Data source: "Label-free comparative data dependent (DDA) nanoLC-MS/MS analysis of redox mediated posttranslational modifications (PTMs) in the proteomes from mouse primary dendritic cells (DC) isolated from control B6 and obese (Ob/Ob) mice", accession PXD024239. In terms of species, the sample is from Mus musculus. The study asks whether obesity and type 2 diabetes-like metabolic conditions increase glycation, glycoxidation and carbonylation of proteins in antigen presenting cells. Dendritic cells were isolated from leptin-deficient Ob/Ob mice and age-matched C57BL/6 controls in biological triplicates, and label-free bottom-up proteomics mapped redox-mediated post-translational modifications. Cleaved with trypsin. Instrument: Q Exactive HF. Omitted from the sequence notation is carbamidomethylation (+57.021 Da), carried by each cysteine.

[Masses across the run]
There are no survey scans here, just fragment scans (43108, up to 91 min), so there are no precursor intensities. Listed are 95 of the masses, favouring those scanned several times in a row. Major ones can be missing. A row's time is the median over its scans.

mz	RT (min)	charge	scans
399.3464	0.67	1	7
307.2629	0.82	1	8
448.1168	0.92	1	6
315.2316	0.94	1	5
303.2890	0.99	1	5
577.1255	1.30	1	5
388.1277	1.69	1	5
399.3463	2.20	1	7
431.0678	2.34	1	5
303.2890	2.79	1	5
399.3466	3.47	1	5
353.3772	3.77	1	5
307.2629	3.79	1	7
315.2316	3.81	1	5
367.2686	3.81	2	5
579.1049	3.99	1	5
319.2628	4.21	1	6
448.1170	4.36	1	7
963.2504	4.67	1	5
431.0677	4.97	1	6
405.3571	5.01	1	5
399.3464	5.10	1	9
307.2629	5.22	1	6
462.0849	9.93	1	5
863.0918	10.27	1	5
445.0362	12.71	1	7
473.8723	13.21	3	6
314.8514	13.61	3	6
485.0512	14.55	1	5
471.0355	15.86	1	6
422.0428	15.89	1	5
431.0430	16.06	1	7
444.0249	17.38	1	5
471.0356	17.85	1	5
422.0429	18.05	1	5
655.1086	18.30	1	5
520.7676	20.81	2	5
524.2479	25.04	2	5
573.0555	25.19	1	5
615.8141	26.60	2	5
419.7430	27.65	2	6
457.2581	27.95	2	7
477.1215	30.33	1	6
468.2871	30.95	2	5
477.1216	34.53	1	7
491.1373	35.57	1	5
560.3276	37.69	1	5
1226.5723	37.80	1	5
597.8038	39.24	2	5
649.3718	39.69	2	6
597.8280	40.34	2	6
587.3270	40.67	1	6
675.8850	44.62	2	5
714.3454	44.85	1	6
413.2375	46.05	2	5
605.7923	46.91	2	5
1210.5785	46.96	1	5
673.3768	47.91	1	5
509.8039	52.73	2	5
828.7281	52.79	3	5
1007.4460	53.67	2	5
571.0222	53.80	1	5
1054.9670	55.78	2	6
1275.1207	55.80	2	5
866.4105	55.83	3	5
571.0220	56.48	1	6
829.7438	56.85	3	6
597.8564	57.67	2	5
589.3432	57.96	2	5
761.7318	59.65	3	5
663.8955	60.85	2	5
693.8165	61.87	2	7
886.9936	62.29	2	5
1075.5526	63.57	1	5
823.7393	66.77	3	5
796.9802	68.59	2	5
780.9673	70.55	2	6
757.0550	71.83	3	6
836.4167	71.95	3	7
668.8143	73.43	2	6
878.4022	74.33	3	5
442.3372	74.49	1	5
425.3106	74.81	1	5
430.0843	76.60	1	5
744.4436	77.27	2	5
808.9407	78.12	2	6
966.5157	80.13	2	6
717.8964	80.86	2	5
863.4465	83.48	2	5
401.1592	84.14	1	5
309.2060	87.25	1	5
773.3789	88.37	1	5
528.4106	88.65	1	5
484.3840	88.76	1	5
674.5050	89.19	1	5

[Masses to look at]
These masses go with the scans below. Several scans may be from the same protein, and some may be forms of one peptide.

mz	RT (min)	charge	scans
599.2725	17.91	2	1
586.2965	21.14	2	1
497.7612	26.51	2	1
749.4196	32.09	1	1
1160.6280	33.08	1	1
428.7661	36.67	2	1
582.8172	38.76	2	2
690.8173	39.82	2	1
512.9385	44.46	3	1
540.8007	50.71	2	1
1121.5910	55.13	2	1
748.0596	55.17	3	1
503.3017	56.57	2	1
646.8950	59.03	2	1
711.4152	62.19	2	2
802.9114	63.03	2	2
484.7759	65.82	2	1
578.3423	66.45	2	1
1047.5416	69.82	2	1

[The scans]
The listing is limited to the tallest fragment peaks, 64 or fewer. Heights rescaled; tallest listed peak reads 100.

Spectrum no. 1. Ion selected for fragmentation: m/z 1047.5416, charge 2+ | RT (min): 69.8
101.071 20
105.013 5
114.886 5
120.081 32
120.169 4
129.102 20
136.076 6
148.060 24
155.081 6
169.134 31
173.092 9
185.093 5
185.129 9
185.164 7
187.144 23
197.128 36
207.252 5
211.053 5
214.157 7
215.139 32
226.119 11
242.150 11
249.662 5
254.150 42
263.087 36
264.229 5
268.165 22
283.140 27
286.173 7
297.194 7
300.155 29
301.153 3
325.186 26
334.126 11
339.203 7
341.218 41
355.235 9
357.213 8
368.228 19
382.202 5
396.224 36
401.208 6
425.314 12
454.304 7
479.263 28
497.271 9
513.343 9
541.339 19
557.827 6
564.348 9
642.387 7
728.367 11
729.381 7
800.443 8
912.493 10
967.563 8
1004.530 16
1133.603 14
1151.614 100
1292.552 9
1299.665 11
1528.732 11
Annotation: Imm-F 120.081 | y1 148.060 | internal PVG 254.150 | y2 263.087 | internal ALT-H2O 268.165 | internal ALT 286.173 | internal LDA 300.155 | internal PVGA 325.186 | y3 334.126 | b3-H2O 339.203 | b3 357.213 | internal PVGAA 396.224 | internal PVGAAT 497.271 | a5 513.343 | b5 541.339 | b6 642.387 | b15-H2O 2+ 729.381 | b8 800.443 | b10 1004.530 | b11-H2O 1133.603 | b11 1151.614
Possible peptides:
#1 KLDALTTGFGFPVGAATLADE (prob. 90%)
Source protein: Trifunctional enzyme subunit alpha, mitochondrial (Hadha, Q8BMS1)

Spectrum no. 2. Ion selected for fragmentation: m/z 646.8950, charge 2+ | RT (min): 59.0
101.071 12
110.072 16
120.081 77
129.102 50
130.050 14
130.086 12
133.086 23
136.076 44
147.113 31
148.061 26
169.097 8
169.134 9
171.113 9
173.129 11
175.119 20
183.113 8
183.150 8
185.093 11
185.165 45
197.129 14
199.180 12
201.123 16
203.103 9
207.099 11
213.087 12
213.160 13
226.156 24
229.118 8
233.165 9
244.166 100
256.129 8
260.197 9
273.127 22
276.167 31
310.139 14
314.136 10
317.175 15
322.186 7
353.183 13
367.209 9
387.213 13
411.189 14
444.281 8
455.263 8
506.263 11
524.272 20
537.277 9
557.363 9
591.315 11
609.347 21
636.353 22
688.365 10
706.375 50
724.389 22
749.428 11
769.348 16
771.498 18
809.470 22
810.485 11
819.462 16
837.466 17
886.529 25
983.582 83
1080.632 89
Annotation: y1-H2O 129.102 | y1-NH3 130.086 | y1 147.113 | a2 185.165 | b2 213.160 | y2-H2O 226.156 | y2 244.166 | internal PPD 310.139 | internal PDT 314.136 | internal PPDT 411.189 | y4 444.281 | internal PPDTL 524.272 | y5 557.363 | y7 771.498 | y8 886.529 | y9 983.582 | y10 1080.632
Possible peptides:
#1 LVPPDTLLSLPK (prob. 99%)
Source protein: Rho guanine nucleotide exchange factor 1 (Arhgef1, Q61210)

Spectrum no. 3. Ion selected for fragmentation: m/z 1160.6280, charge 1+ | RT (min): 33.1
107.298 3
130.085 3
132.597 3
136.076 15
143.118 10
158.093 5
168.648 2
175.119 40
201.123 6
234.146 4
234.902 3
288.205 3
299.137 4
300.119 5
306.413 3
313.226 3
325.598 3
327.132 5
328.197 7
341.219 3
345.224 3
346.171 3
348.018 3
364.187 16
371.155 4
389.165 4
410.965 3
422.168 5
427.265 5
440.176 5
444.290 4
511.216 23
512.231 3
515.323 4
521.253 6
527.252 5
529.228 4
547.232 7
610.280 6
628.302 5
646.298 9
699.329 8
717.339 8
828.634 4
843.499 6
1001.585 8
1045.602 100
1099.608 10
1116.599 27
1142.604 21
Annotation: y1 175.119 | y2 288.205 | internal AVAV 341.219 | y3 345.224 | b4 389.165 | y4 444.290 | y5 515.323 | b6-H2O 529.228 | b6 547.232 | b7-H2O 628.302 | b7 646.298 | b8-H2O 699.329 | b8 717.339 | y9 843.499 | y11 1045.602 | p-H2O 1142.604
Possible peptides:
#1 DTTASAVAVGLR (prob. 99%)
Source protein: Trifunctional enzyme subunit alpha, mitochondrial (Hadha, Q8BMS1)

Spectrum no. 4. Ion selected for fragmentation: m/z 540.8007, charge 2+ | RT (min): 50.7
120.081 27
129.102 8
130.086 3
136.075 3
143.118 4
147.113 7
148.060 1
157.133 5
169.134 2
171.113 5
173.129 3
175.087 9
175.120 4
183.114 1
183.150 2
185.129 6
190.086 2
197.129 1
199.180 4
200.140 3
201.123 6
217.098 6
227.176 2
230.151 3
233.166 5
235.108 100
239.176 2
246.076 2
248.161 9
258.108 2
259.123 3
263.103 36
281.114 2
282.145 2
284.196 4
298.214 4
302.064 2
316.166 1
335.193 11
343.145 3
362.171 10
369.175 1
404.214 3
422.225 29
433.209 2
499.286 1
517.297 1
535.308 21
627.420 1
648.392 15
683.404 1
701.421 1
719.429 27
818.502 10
Annotation: Imm-F 120.081 | y1-H2O 129.102 | y1-NH3 130.086 | internal VA-CO 143.118 | y1 147.113 | internal AI-CO 157.133 | internal VA 171.113 | internal IS-CO 173.129 | internal IS-H2O 183.114 | internal AI 185.129 | internal II-CO 199.180 | internal IS 201.123 | internal II 227.176 | y2-H2O 230.151 | a2 235.108 | y2 248.161 | b2 263.103 | internal VAI 284.196 | internal AII 298.214 | y3 335.193 | b3 362.171 | y4-H2O 404.214 | y4 422.225 | b4 433.209 | y5-H2O 517.297 | y5 535.308 | y6 648.392 | y7-H2O 701.421 | y7 719.429 | y8 818.502
Possible peptides:
#1 DFVAIISSTK (prob. 99%)
Source protein: Pre-mRNA-processing factor 40 homolog A (Prpf40a, Q9R1C7)

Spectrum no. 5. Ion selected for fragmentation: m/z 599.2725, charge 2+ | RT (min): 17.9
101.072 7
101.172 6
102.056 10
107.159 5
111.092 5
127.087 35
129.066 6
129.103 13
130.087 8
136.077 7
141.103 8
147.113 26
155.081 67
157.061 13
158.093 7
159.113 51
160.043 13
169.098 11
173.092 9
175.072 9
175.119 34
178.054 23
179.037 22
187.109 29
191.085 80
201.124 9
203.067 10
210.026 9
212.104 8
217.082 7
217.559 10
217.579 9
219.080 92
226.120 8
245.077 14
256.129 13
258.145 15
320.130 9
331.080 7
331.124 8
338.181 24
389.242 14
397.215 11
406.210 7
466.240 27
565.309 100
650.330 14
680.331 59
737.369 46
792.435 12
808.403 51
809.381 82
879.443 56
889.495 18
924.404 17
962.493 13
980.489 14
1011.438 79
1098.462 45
Annotation: Imm-Q 101.072 | Imm-E 102.056 | Imm-Y 136.077 | internal SS-H2O 157.061 | y1-NH3 158.093 | a2 159.113 | b2-H2O 169.098 | internal SS 175.072 | y1 175.119 | b2 187.109 | internal SD 203.067 | internal DE-CO 217.082 | internal DE 245.077 | b3-H2O 256.129 | y2 338.181 | y3 466.240 | y4 565.309 | y5 680.331 | y6 809.381 | y7 924.404 | y8 1011.438 | y9 1098.462
Possible peptides:
#1 VSSDEDVQYR (prob. 99%)
Source protein: Trifunctional enzyme subunit alpha, mitochondrial (Hadha, Q8BMS1)

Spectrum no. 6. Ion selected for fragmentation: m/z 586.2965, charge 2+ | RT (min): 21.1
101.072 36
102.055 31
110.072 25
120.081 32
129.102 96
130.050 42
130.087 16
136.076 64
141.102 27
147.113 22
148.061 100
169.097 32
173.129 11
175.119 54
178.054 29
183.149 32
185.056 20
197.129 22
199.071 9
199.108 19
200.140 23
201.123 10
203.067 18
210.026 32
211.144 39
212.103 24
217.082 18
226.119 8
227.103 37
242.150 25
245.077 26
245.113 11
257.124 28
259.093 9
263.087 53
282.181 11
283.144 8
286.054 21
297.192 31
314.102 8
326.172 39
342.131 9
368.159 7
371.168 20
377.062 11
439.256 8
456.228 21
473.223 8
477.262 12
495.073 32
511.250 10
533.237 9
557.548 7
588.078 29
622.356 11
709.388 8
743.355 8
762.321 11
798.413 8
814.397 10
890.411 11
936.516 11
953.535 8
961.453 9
Annotation: Imm-E 102.055 | y1-H2O 130.050 | y1 148.061 | a2 183.149 | b2 211.144 | y2-H2O 245.077 | y2 263.087 | b3 282.181 | internal PAK 297.192 | internal PEV 326.172 | internal PAKPEV 622.356 | y7 762.321 | y8 890.411 | y9 961.453
Possible peptides:
#1 LPAKPEVSSDE (prob. 99%)
Source protein: Trifunctional enzyme subunit alpha, mitochondrial (Hadha, Q8BMS1)

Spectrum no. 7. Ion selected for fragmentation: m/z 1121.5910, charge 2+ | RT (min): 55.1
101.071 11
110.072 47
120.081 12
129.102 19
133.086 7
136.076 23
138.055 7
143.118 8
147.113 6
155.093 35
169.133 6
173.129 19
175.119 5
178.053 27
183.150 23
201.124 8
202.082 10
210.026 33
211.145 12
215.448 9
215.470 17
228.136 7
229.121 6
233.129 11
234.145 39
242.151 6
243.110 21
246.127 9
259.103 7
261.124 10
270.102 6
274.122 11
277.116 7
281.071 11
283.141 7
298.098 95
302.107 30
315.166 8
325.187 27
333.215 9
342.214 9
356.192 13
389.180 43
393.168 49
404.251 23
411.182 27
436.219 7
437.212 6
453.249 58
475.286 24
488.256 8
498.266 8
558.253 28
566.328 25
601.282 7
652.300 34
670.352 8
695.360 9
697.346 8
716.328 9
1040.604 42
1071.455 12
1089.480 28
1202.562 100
Annotation: Imm-Q 101.071 | Imm-H 110.072 | Imm-F 120.081 | y1-H2O 129.102 | y1 147.113 | internal LP-CO 183.150 | internal SN 202.082 | internal LP 211.145 | internal IN 228.136 | y2 234.145 | internal QI 242.151 | internal NQ 243.110 | internal CI-CO 246.127 | a2 270.102 | internal CI 274.122 | b2 298.098 | internal PIN 325.187 | y3 333.215 | internal INQ 356.192 | b3-H2O 393.168 | y4 404.251 | b3 411.182 | internal PINQ 453.249 | y5 475.286 | b4 558.253 | internal PINQI 566.328 | y10 1040.604 | b10 1089.480 | b11 1202.562
Possible peptides:
#1 HCIFASNTSALPINQIAAVSK (prob. 99%)
Source protein: Trifunctional enzyme subunit alpha, mitochondrial (Hadha, Q8BMS1)

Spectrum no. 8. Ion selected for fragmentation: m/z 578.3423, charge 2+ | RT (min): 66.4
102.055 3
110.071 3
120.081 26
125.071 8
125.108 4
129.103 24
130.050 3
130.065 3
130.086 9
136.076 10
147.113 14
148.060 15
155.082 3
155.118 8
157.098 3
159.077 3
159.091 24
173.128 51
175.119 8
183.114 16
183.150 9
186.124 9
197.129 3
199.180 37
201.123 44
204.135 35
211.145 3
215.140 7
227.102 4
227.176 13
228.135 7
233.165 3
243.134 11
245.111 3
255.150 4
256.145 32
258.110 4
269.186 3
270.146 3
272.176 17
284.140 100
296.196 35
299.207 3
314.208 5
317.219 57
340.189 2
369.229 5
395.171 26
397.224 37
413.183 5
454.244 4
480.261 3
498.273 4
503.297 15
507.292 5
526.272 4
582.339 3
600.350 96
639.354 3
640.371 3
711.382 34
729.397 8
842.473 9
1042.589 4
Annotation: Imm-E 102.055 | y1-H2O 129.103 | y1-NH3 130.086 | y1 147.113 | Imm-W 159.091 | a2 173.128 | b2-H2O 183.114 | y2-H2O 186.124 | internal LL-CO 199.180 | b2 201.123 | y2 204.135 | internal LE-CO 215.140 | internal EP 227.102 | internal LL 227.176 | internal LE 243.134 | internal PW-CO 256.145 | internal PW 284.140 | b3-H2O 296.196 | y3-H2O 299.207 | b3 314.208 | y3 317.219 | internal LEP 340.189 | internal EPW-H2O 395.171 | internal PWI 397.224 | internal EPW 413.183 | internal PWIG 454.244 | y4 503.297 | y5 600.350 | y6-H2O 711.382 | y6 729.397 | y7 842.473 | y9 1042.589
Possible peptides:
#1 LSLLEPWIGK (prob. 99%)
Source protein: Rho guanine nucleotide exchange factor 1 (Arhgef1, Q61210)

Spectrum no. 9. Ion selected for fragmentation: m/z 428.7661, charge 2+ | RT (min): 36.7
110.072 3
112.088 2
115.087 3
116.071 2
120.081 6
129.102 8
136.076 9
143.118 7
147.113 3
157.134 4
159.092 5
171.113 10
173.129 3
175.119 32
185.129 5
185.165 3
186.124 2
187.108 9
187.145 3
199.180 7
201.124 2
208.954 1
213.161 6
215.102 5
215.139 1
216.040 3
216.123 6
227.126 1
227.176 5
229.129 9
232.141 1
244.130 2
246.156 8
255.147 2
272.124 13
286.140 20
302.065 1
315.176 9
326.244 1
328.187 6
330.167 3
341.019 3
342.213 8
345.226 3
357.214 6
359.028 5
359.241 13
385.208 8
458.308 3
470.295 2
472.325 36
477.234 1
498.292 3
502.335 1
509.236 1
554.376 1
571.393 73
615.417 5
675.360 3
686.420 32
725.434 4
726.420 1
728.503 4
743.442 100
Annotation: Imm-R-NH3 112.088 | a2 143.118 | internal LA-CO 157.134 | b2 171.113 | y1 175.119 | internal LA 185.129 | internal VL-CO 185.165 | internal DV-CO 187.108 | internal LL-CO 199.180 | internal VL 213.161 | internal DV 215.102 | internal LL 227.176 | y2-NH3 229.129 | y2 246.156 | internal GDV 272.124 | b3 286.140 | internal VLL 326.244 | internal DVL 328.187 | y3-NH3 342.213 | a4 357.214 | y3 359.241 | b4 385.208 | a5 470.295 | y4 472.325 | b5 498.292 | y5 571.393 | y6 686.420 | y7-H2O 725.434 | y7-NH3 726.420 | y7 743.442
Possible peptides:
#1 IGDVLLAR (prob. 99%)
Source protein: Rho guanine nucleotide exchange factor 1 (Arhgef1, Q61210)

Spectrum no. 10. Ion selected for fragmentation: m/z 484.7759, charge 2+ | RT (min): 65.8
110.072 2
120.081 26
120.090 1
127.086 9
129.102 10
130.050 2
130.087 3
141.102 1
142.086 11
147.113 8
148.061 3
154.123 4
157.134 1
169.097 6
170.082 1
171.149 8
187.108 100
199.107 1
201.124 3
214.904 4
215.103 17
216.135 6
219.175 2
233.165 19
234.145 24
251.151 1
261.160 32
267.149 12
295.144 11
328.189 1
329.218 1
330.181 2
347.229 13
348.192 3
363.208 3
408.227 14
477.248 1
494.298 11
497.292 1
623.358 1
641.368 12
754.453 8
Annotation: Imm-F 120.081 | y1-H2O 129.102 | y1-NH3 130.087 | y1 147.113 | a2 187.108 | internal LS 201.124 | b2 215.103 | y2-H2O 216.135 | internal LF-CO 233.165 | y2 234.145 | internal LF 261.160 | internal FF-CO 267.149 | internal FF 295.144 | b3 328.189 | y3-H2O 329.218 | internal FLS-H2O 330.181 | y3 347.229 | internal FLS 348.192 | internal LFF 408.227 | y4 494.298 | y5-H2O 623.358 | y5 641.368 | y6 754.453
Possible peptides:
#1 DVLFFLSK (prob. 99%)
Source protein: Pre-mRNA-processing factor 40 homolog A (Prpf40a, Q9R1C7)

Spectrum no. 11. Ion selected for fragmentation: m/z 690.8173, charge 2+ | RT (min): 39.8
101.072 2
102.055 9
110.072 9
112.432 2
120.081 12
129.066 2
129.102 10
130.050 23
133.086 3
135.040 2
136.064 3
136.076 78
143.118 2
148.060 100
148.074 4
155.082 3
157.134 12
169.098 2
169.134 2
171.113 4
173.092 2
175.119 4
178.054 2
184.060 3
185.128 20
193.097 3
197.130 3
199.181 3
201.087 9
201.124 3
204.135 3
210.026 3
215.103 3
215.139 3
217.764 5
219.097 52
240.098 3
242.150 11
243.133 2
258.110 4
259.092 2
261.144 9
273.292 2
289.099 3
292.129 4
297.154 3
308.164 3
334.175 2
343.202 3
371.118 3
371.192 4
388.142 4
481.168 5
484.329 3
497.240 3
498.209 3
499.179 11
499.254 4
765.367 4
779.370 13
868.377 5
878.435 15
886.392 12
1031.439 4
Annotation: a2 101.072 | Imm-E 102.055 | b2 129.066 | y1-H2O 130.050 | Imm-Y 136.076 | internal GL-CO 143.118 | y1 148.060 | internal LA-CO 157.134 | internal GL 171.113 | internal LA 185.128 | y2-H2O 201.087 | internal LE-CO 215.139 | y2 219.097 | internal EQ-H2O 240.098 | b3 242.150 | internal LE 243.133 | internal EQ 258.110 | internal AGY 292.129 | internal GYL 334.175 | b4 371.192 | b5 499.254 | b10-H2O 868.377 | b10 886.392 | b11-H2O 1031.439
Possible peptides:
#1 AGLEQGSDAGYLAE (prob. 99%)
Source protein: Trifunctional enzyme subunit alpha, mitochondrial (Hadha, Q8BMS1)

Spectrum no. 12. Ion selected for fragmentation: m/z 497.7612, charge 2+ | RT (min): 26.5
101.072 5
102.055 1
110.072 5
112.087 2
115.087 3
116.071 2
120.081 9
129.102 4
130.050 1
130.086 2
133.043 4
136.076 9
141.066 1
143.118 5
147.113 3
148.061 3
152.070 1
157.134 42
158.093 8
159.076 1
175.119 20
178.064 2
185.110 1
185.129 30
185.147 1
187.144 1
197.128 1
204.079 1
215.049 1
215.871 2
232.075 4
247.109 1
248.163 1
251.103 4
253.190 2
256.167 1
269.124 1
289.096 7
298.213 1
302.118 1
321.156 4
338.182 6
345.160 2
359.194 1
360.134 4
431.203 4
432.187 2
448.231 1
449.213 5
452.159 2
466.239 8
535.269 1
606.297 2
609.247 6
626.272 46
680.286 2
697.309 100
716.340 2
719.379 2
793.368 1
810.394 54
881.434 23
Annotation: Imm-Q 101.072 | Imm-R-NH3 112.087 | Imm-C(cam) 133.043 | Imm-Y 136.076 | a2 157.134 | y1-NH3 158.093 | y1 175.119 | b2 185.129 | internal AC-CO 204.079 | internal AC 232.075 | internal AIA 256.167 | internal CQ 289.096 | b3 298.213 | y2-NH3 321.156 | y2 338.182 | internal IAC 345.160 | internal ACQ 360.134 | y3-H2O 448.231 | y3-NH3 449.213 | internal CQY 452.159 | y3 466.239 | y4-NH3 609.247 | y4 626.272 | y5-NH3 680.286 | y5 697.309 | y6-NH3 793.368 | y6 810.394 | y7 881.434
Possible peptides:
#1 LAIACQYR (prob. 99%)
Source protein: Trifunctional enzyme subunit alpha, mitochondrial (Hadha, Q8BMS1)

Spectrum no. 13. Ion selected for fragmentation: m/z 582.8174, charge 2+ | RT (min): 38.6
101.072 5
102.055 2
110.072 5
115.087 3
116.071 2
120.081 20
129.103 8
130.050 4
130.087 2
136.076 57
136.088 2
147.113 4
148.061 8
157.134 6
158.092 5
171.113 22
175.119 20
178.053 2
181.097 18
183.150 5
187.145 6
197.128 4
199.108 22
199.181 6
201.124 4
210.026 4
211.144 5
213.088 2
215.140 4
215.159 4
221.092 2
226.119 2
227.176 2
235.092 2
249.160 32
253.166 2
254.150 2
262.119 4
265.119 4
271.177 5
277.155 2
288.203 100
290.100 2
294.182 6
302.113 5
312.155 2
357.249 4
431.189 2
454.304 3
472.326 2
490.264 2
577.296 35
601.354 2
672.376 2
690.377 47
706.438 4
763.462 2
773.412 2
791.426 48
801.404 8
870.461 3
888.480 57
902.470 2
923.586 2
Annotation: Imm-Y 136.076 | y1-NH3 158.092 | internal PT-CO 171.113 | y1 175.119 | internal PT-H2O 181.097 | internal TI-CO 187.145 | internal TI-H2O 197.128 | internal PT 199.108 | internal IS 201.124 | internal TI 215.140 | a2 249.160 | y2-NH3 271.177 | b2 277.155 | y2 288.203 | internal SSD 290.100 | y4 490.264 | y5 577.296 | y6 690.377 | y7-H2O 773.412 | y7 791.426 | y8-H2O 870.461 | y8 888.480
Possible peptides:
#1 LYPTISSDIR (prob. 99%)
Source protein: Pre-mRNA-processing factor 40 homolog A (Prpf40a, Q9R1C7)

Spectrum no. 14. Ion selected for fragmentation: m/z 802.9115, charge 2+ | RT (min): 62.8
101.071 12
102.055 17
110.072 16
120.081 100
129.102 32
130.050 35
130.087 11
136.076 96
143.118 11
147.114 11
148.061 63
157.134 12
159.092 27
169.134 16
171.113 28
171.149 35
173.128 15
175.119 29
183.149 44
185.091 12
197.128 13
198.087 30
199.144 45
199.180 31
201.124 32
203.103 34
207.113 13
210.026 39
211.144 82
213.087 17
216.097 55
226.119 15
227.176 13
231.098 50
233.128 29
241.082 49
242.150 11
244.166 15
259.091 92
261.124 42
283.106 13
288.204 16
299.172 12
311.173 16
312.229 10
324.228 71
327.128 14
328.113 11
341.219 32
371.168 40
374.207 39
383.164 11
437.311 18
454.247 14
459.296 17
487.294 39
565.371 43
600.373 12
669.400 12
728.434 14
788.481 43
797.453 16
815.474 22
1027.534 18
Annotation: Imm-Q 101.071 | Imm-E 102.055 | y1-H2O 130.050 | Imm-Y 136.076 | y1 148.061 | a2 233.128 | y2-H2O 259.091 | b2 261.124 | internal IGQ 299.172 | internal PLL 324.228 | b3 374.207 | internal PLLL 437.311 | a4 459.296 | b4 487.294 | internal PLLLQ 565.371 | b5 600.373 | b6 728.434 | b7-H2O 797.453 | b7 815.474
Possible peptides:
#1 YPLLLQSIGQNTEE (prob. 99%)
Source protein: Rho guanine nucleotide exchange factor 1 (Arhgef1, Q61210)

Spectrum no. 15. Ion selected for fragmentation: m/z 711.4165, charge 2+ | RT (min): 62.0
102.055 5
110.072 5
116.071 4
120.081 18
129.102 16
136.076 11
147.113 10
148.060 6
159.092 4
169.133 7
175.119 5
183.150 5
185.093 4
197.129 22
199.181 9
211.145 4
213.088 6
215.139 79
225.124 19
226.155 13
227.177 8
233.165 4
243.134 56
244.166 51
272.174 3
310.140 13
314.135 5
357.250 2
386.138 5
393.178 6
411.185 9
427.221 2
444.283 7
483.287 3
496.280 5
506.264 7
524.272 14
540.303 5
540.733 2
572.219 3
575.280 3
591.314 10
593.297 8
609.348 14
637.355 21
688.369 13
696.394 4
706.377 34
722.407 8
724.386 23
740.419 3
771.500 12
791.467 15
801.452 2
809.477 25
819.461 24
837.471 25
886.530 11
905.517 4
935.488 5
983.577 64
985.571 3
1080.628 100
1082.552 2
Compared with scan 2, this peptide measures about 129.04 Da heavier. Recurring here: scan 2's y1, y2, y4, y7, y8, y9 and y10.
Annotation: a1 102.055 | y1-H2O 129.102 | y1 147.113 | internal VP-CO 169.133 | internal LP-CO 183.150 | internal PD-CO 185.093 | internal VP 197.129 | internal LL-CO 199.181 | internal LP 211.145 | internal PD 213.088 | a2 215.139 | b2-H2O 225.124 | y2-H2O 226.155 | internal LL 227.177 | b2 243.134 | y2 244.166 | internal PPD 310.140 | internal PDT 314.135 | y3 357.250 | internal PPDT 411.185 | internal PDTL 427.221 | y4 444.283 | y9-H2O 2+ 483.287 | internal PPDTL 524.272 | internal PDTLL 540.303 | internal PPDTLL 637.355 | y7 771.500 | y8 886.530 | y9 983.577 | y10 1080.628
Possible peptides:
#1 ELVPPDTLLSLPK (prob. 99%)
Source protein: Rho guanine nucleotide exchange factor 1 (Arhgef1, Q61210)

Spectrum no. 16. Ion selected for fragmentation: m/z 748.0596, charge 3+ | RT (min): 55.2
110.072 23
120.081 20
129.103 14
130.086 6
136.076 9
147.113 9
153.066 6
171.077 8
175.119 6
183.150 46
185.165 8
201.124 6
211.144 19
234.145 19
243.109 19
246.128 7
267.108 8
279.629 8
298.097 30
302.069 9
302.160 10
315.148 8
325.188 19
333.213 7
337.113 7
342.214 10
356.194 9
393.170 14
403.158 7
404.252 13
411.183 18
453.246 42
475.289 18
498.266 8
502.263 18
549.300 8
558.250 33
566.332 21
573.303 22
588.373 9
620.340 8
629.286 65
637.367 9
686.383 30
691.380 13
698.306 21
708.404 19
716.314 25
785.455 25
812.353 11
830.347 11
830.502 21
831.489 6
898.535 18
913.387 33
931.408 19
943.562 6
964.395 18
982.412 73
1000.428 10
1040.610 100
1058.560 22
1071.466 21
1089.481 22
Same neutral mass as scan 7, at another charge and at about the same time. The peaks in common include scan 7's b4, b10, y1, y2, y3, y4, y5 and y10.
Annotation: Imm-H 110.072 | Imm-F 120.081 | y1-H2O 129.103 | y1-NH3 130.086 | y1 147.113 | internal LP-CO 183.150 | internal LP 211.144 | y2 234.145 | internal NQ 243.109 | b4 2+ 279.629 | b2 298.097 | b5 2+ 315.148 | internal PIN 325.188 | y3 333.213 | internal INQ 356.194 | b3-H2O 393.170 | y4 404.252 | b3 411.183 | internal PINQ 453.246 | y5 475.289 | b4 558.250 | internal PINQI 566.332 | y6 588.373 | b5 629.286 | internal PINQIA 637.367 | b6-H2O 698.306 | b6 716.314 | b7-H2O 812.353 | b8 931.408 | y9 943.562 | b9-H2O 1000.428 | y10 1040.610 | b10-H2O 1071.466 | b10 1089.481
Possible peptides:
#1 HCIFASNTSALPINQIAAVSK (prob. 99%)
Source protein: Trifunctional enzyme subunit alpha, mitochondrial (Hadha, Q8BMS1)

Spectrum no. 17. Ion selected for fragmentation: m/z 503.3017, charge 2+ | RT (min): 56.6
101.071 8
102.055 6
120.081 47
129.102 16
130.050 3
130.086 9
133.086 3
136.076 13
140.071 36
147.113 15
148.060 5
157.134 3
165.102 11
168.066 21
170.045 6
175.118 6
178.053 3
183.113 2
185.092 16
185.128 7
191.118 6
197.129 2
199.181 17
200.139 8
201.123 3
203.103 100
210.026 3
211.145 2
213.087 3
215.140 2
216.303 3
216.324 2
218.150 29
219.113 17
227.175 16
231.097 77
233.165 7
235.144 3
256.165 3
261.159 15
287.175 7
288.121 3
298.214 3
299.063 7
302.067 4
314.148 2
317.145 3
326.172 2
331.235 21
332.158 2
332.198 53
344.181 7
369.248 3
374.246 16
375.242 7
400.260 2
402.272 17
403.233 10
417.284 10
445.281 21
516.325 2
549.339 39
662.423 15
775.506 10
Annotation: Imm-E 102.055 | Imm-F 120.081 | y1-H2O 129.102 | y1-NH3 130.086 | y1 147.113 | internal AL-CO 157.134 | internal AL 185.128 | internal FA-CO 191.118 | internal LL-CO 199.181 | a2 203.103 | b2-H2O 213.087 | internal FA 219.113 | internal LL 227.175 | b2 231.097 | internal LF-CO 233.165 | internal AAL 256.165 | internal LF 261.159 | b3-H2O 326.172 | y3 331.235 | internal LFA 332.198 | b3 344.181 | internal LLF 374.246 | y4 402.272 | internal LFAA 403.233 | internal LLFA 445.281 | y5 549.339 | y6 662.423 | y7 775.506
Possible peptides:
#1 TELLFAALK (prob. 80%)
#2 TELLFALAK (prob. 20%)
Two adjacent residues could be the other way round.
Source protein: Dedicator of cytokinesis protein 5 (Dock5, B2RY04), if the peptide is right

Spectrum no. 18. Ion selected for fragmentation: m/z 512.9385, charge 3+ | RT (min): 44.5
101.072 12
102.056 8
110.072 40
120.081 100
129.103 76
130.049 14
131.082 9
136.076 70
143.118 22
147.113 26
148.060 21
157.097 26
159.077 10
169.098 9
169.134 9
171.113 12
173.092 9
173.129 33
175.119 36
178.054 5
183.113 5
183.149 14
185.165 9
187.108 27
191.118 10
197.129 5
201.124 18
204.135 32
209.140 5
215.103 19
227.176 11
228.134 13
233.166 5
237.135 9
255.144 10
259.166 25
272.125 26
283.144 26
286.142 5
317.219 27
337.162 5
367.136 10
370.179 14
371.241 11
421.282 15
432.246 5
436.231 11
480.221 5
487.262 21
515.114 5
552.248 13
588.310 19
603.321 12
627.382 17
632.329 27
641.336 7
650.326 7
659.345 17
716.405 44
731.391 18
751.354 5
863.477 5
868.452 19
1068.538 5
Annotation: Imm-Q 101.072 | Imm-E 102.056 | Imm-H 110.072 | a2 129.103 | y1 147.113 | b2 157.097 | y2-NH3 187.108 | y2 204.135 | internal GVD 272.125 | internal DVA 286.142 | y3 317.219 | internal AQH 337.162 | y4 432.246 | internal VAQH 436.231 | y6 632.329 | y7 731.391 | y8 868.452
Possible peptides:
#1 VGVDVAQHVAEDLGK (prob. 99%)
Source protein: Trifunctional enzyme subunit alpha, mitochondrial (Hadha, Q8BMS1)

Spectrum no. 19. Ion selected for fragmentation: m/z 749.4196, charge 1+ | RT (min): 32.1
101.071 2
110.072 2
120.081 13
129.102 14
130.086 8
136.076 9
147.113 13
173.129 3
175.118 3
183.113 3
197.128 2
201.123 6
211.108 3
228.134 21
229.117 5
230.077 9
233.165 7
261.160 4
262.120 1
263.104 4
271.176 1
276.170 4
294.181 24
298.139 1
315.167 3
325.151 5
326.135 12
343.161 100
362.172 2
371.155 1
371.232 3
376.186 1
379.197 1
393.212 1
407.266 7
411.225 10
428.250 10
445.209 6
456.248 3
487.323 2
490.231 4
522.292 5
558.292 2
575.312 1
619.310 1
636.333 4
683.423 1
Annotation: Imm-F 120.081 | y1-H2O 129.102 | y1 147.113 | internal DI-CO 201.123 | b3 228.134 | internal DI 229.117 | internal IF-CO 233.165 | internal IF 261.160 | y2-H2O 276.170 | y2 294.181 | a4 315.167 | b4-H2O 325.151 | b4 343.161 | internal DIF 376.186 | y3 407.266 | a5 428.250 | b5 456.248 | y4 522.292
Possible peptides:
#1 VAGDIFK (prob. 98%)
Source protein: Sodium-dependent phosphate transport protein 2A (Slc34a1, Q60825)

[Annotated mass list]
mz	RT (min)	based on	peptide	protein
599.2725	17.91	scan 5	VSSDEDVQYR	Hadha
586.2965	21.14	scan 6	LPAKPEVSSDE	Hadha
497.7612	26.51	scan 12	LAIACQYR	Hadha
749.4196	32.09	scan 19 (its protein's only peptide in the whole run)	VAGDIFK	Slc34a1 (rests on one peptide)
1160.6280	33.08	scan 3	DTTASAVAVGLR	Hadha
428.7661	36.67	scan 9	IGDVLLAR	Arhgef1
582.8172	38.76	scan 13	LYPTISSDIR	Prpf40a
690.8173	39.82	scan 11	AGLEQGSDAGYLAE	Hadha
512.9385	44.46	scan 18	VGVDVAQHVAEDLGK	Hadha
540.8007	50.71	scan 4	DFVAIISSTK	Prpf40a
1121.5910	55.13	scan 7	HCIFASNTSALPINQIAAVSK	Hadha
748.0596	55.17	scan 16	HCIFASNTSALPINQIAAVSK	Hadha
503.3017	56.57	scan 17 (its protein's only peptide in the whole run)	TELLFAALK (uncertain)	Dock5, if the peptide is right (rests on one peptide)
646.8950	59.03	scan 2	LVPPDTLLSLPK	Arhgef1
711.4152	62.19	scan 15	ELVPPDTLLSLPK	Arhgef1
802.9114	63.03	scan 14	YPLLLQSIGQNTEE	Arhgef1
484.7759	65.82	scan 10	DVLFFLSK	Prpf40a
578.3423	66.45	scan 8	LSLLEPWIGK	Arhgef1
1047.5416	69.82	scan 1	KLDALTTGFGFPVGAATLADE	Hadha

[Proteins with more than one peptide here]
- Scans 1, 3, 5, 6, 7, 11, 12, 16 and 18: 8 peptides of Trifunctional enzyme subunit alpha, mitochondrial (Hadha, Q8BMS1). These scans cover residues 152-159, 310-323, 469-489, 520-531, 570-605 and 661-676 of its 763 residues.
- Scans 2, 8, 9, 14 and 15: 5 peptides of Rho guanine nucleotide exchange factor 1 (Arhgef1, Q61210). These scans cover residues 170-179, 399-411, 491-498 and 567-580 of its 920 residues.
- Scans 4, 10 and 13: 3 peptides of Pre-mRNA-processing factor 40 homolog A (Prpf40a, Q9R1C7). These scans cover residues 506-513, 632-641 and 694-703 of its 953 residues.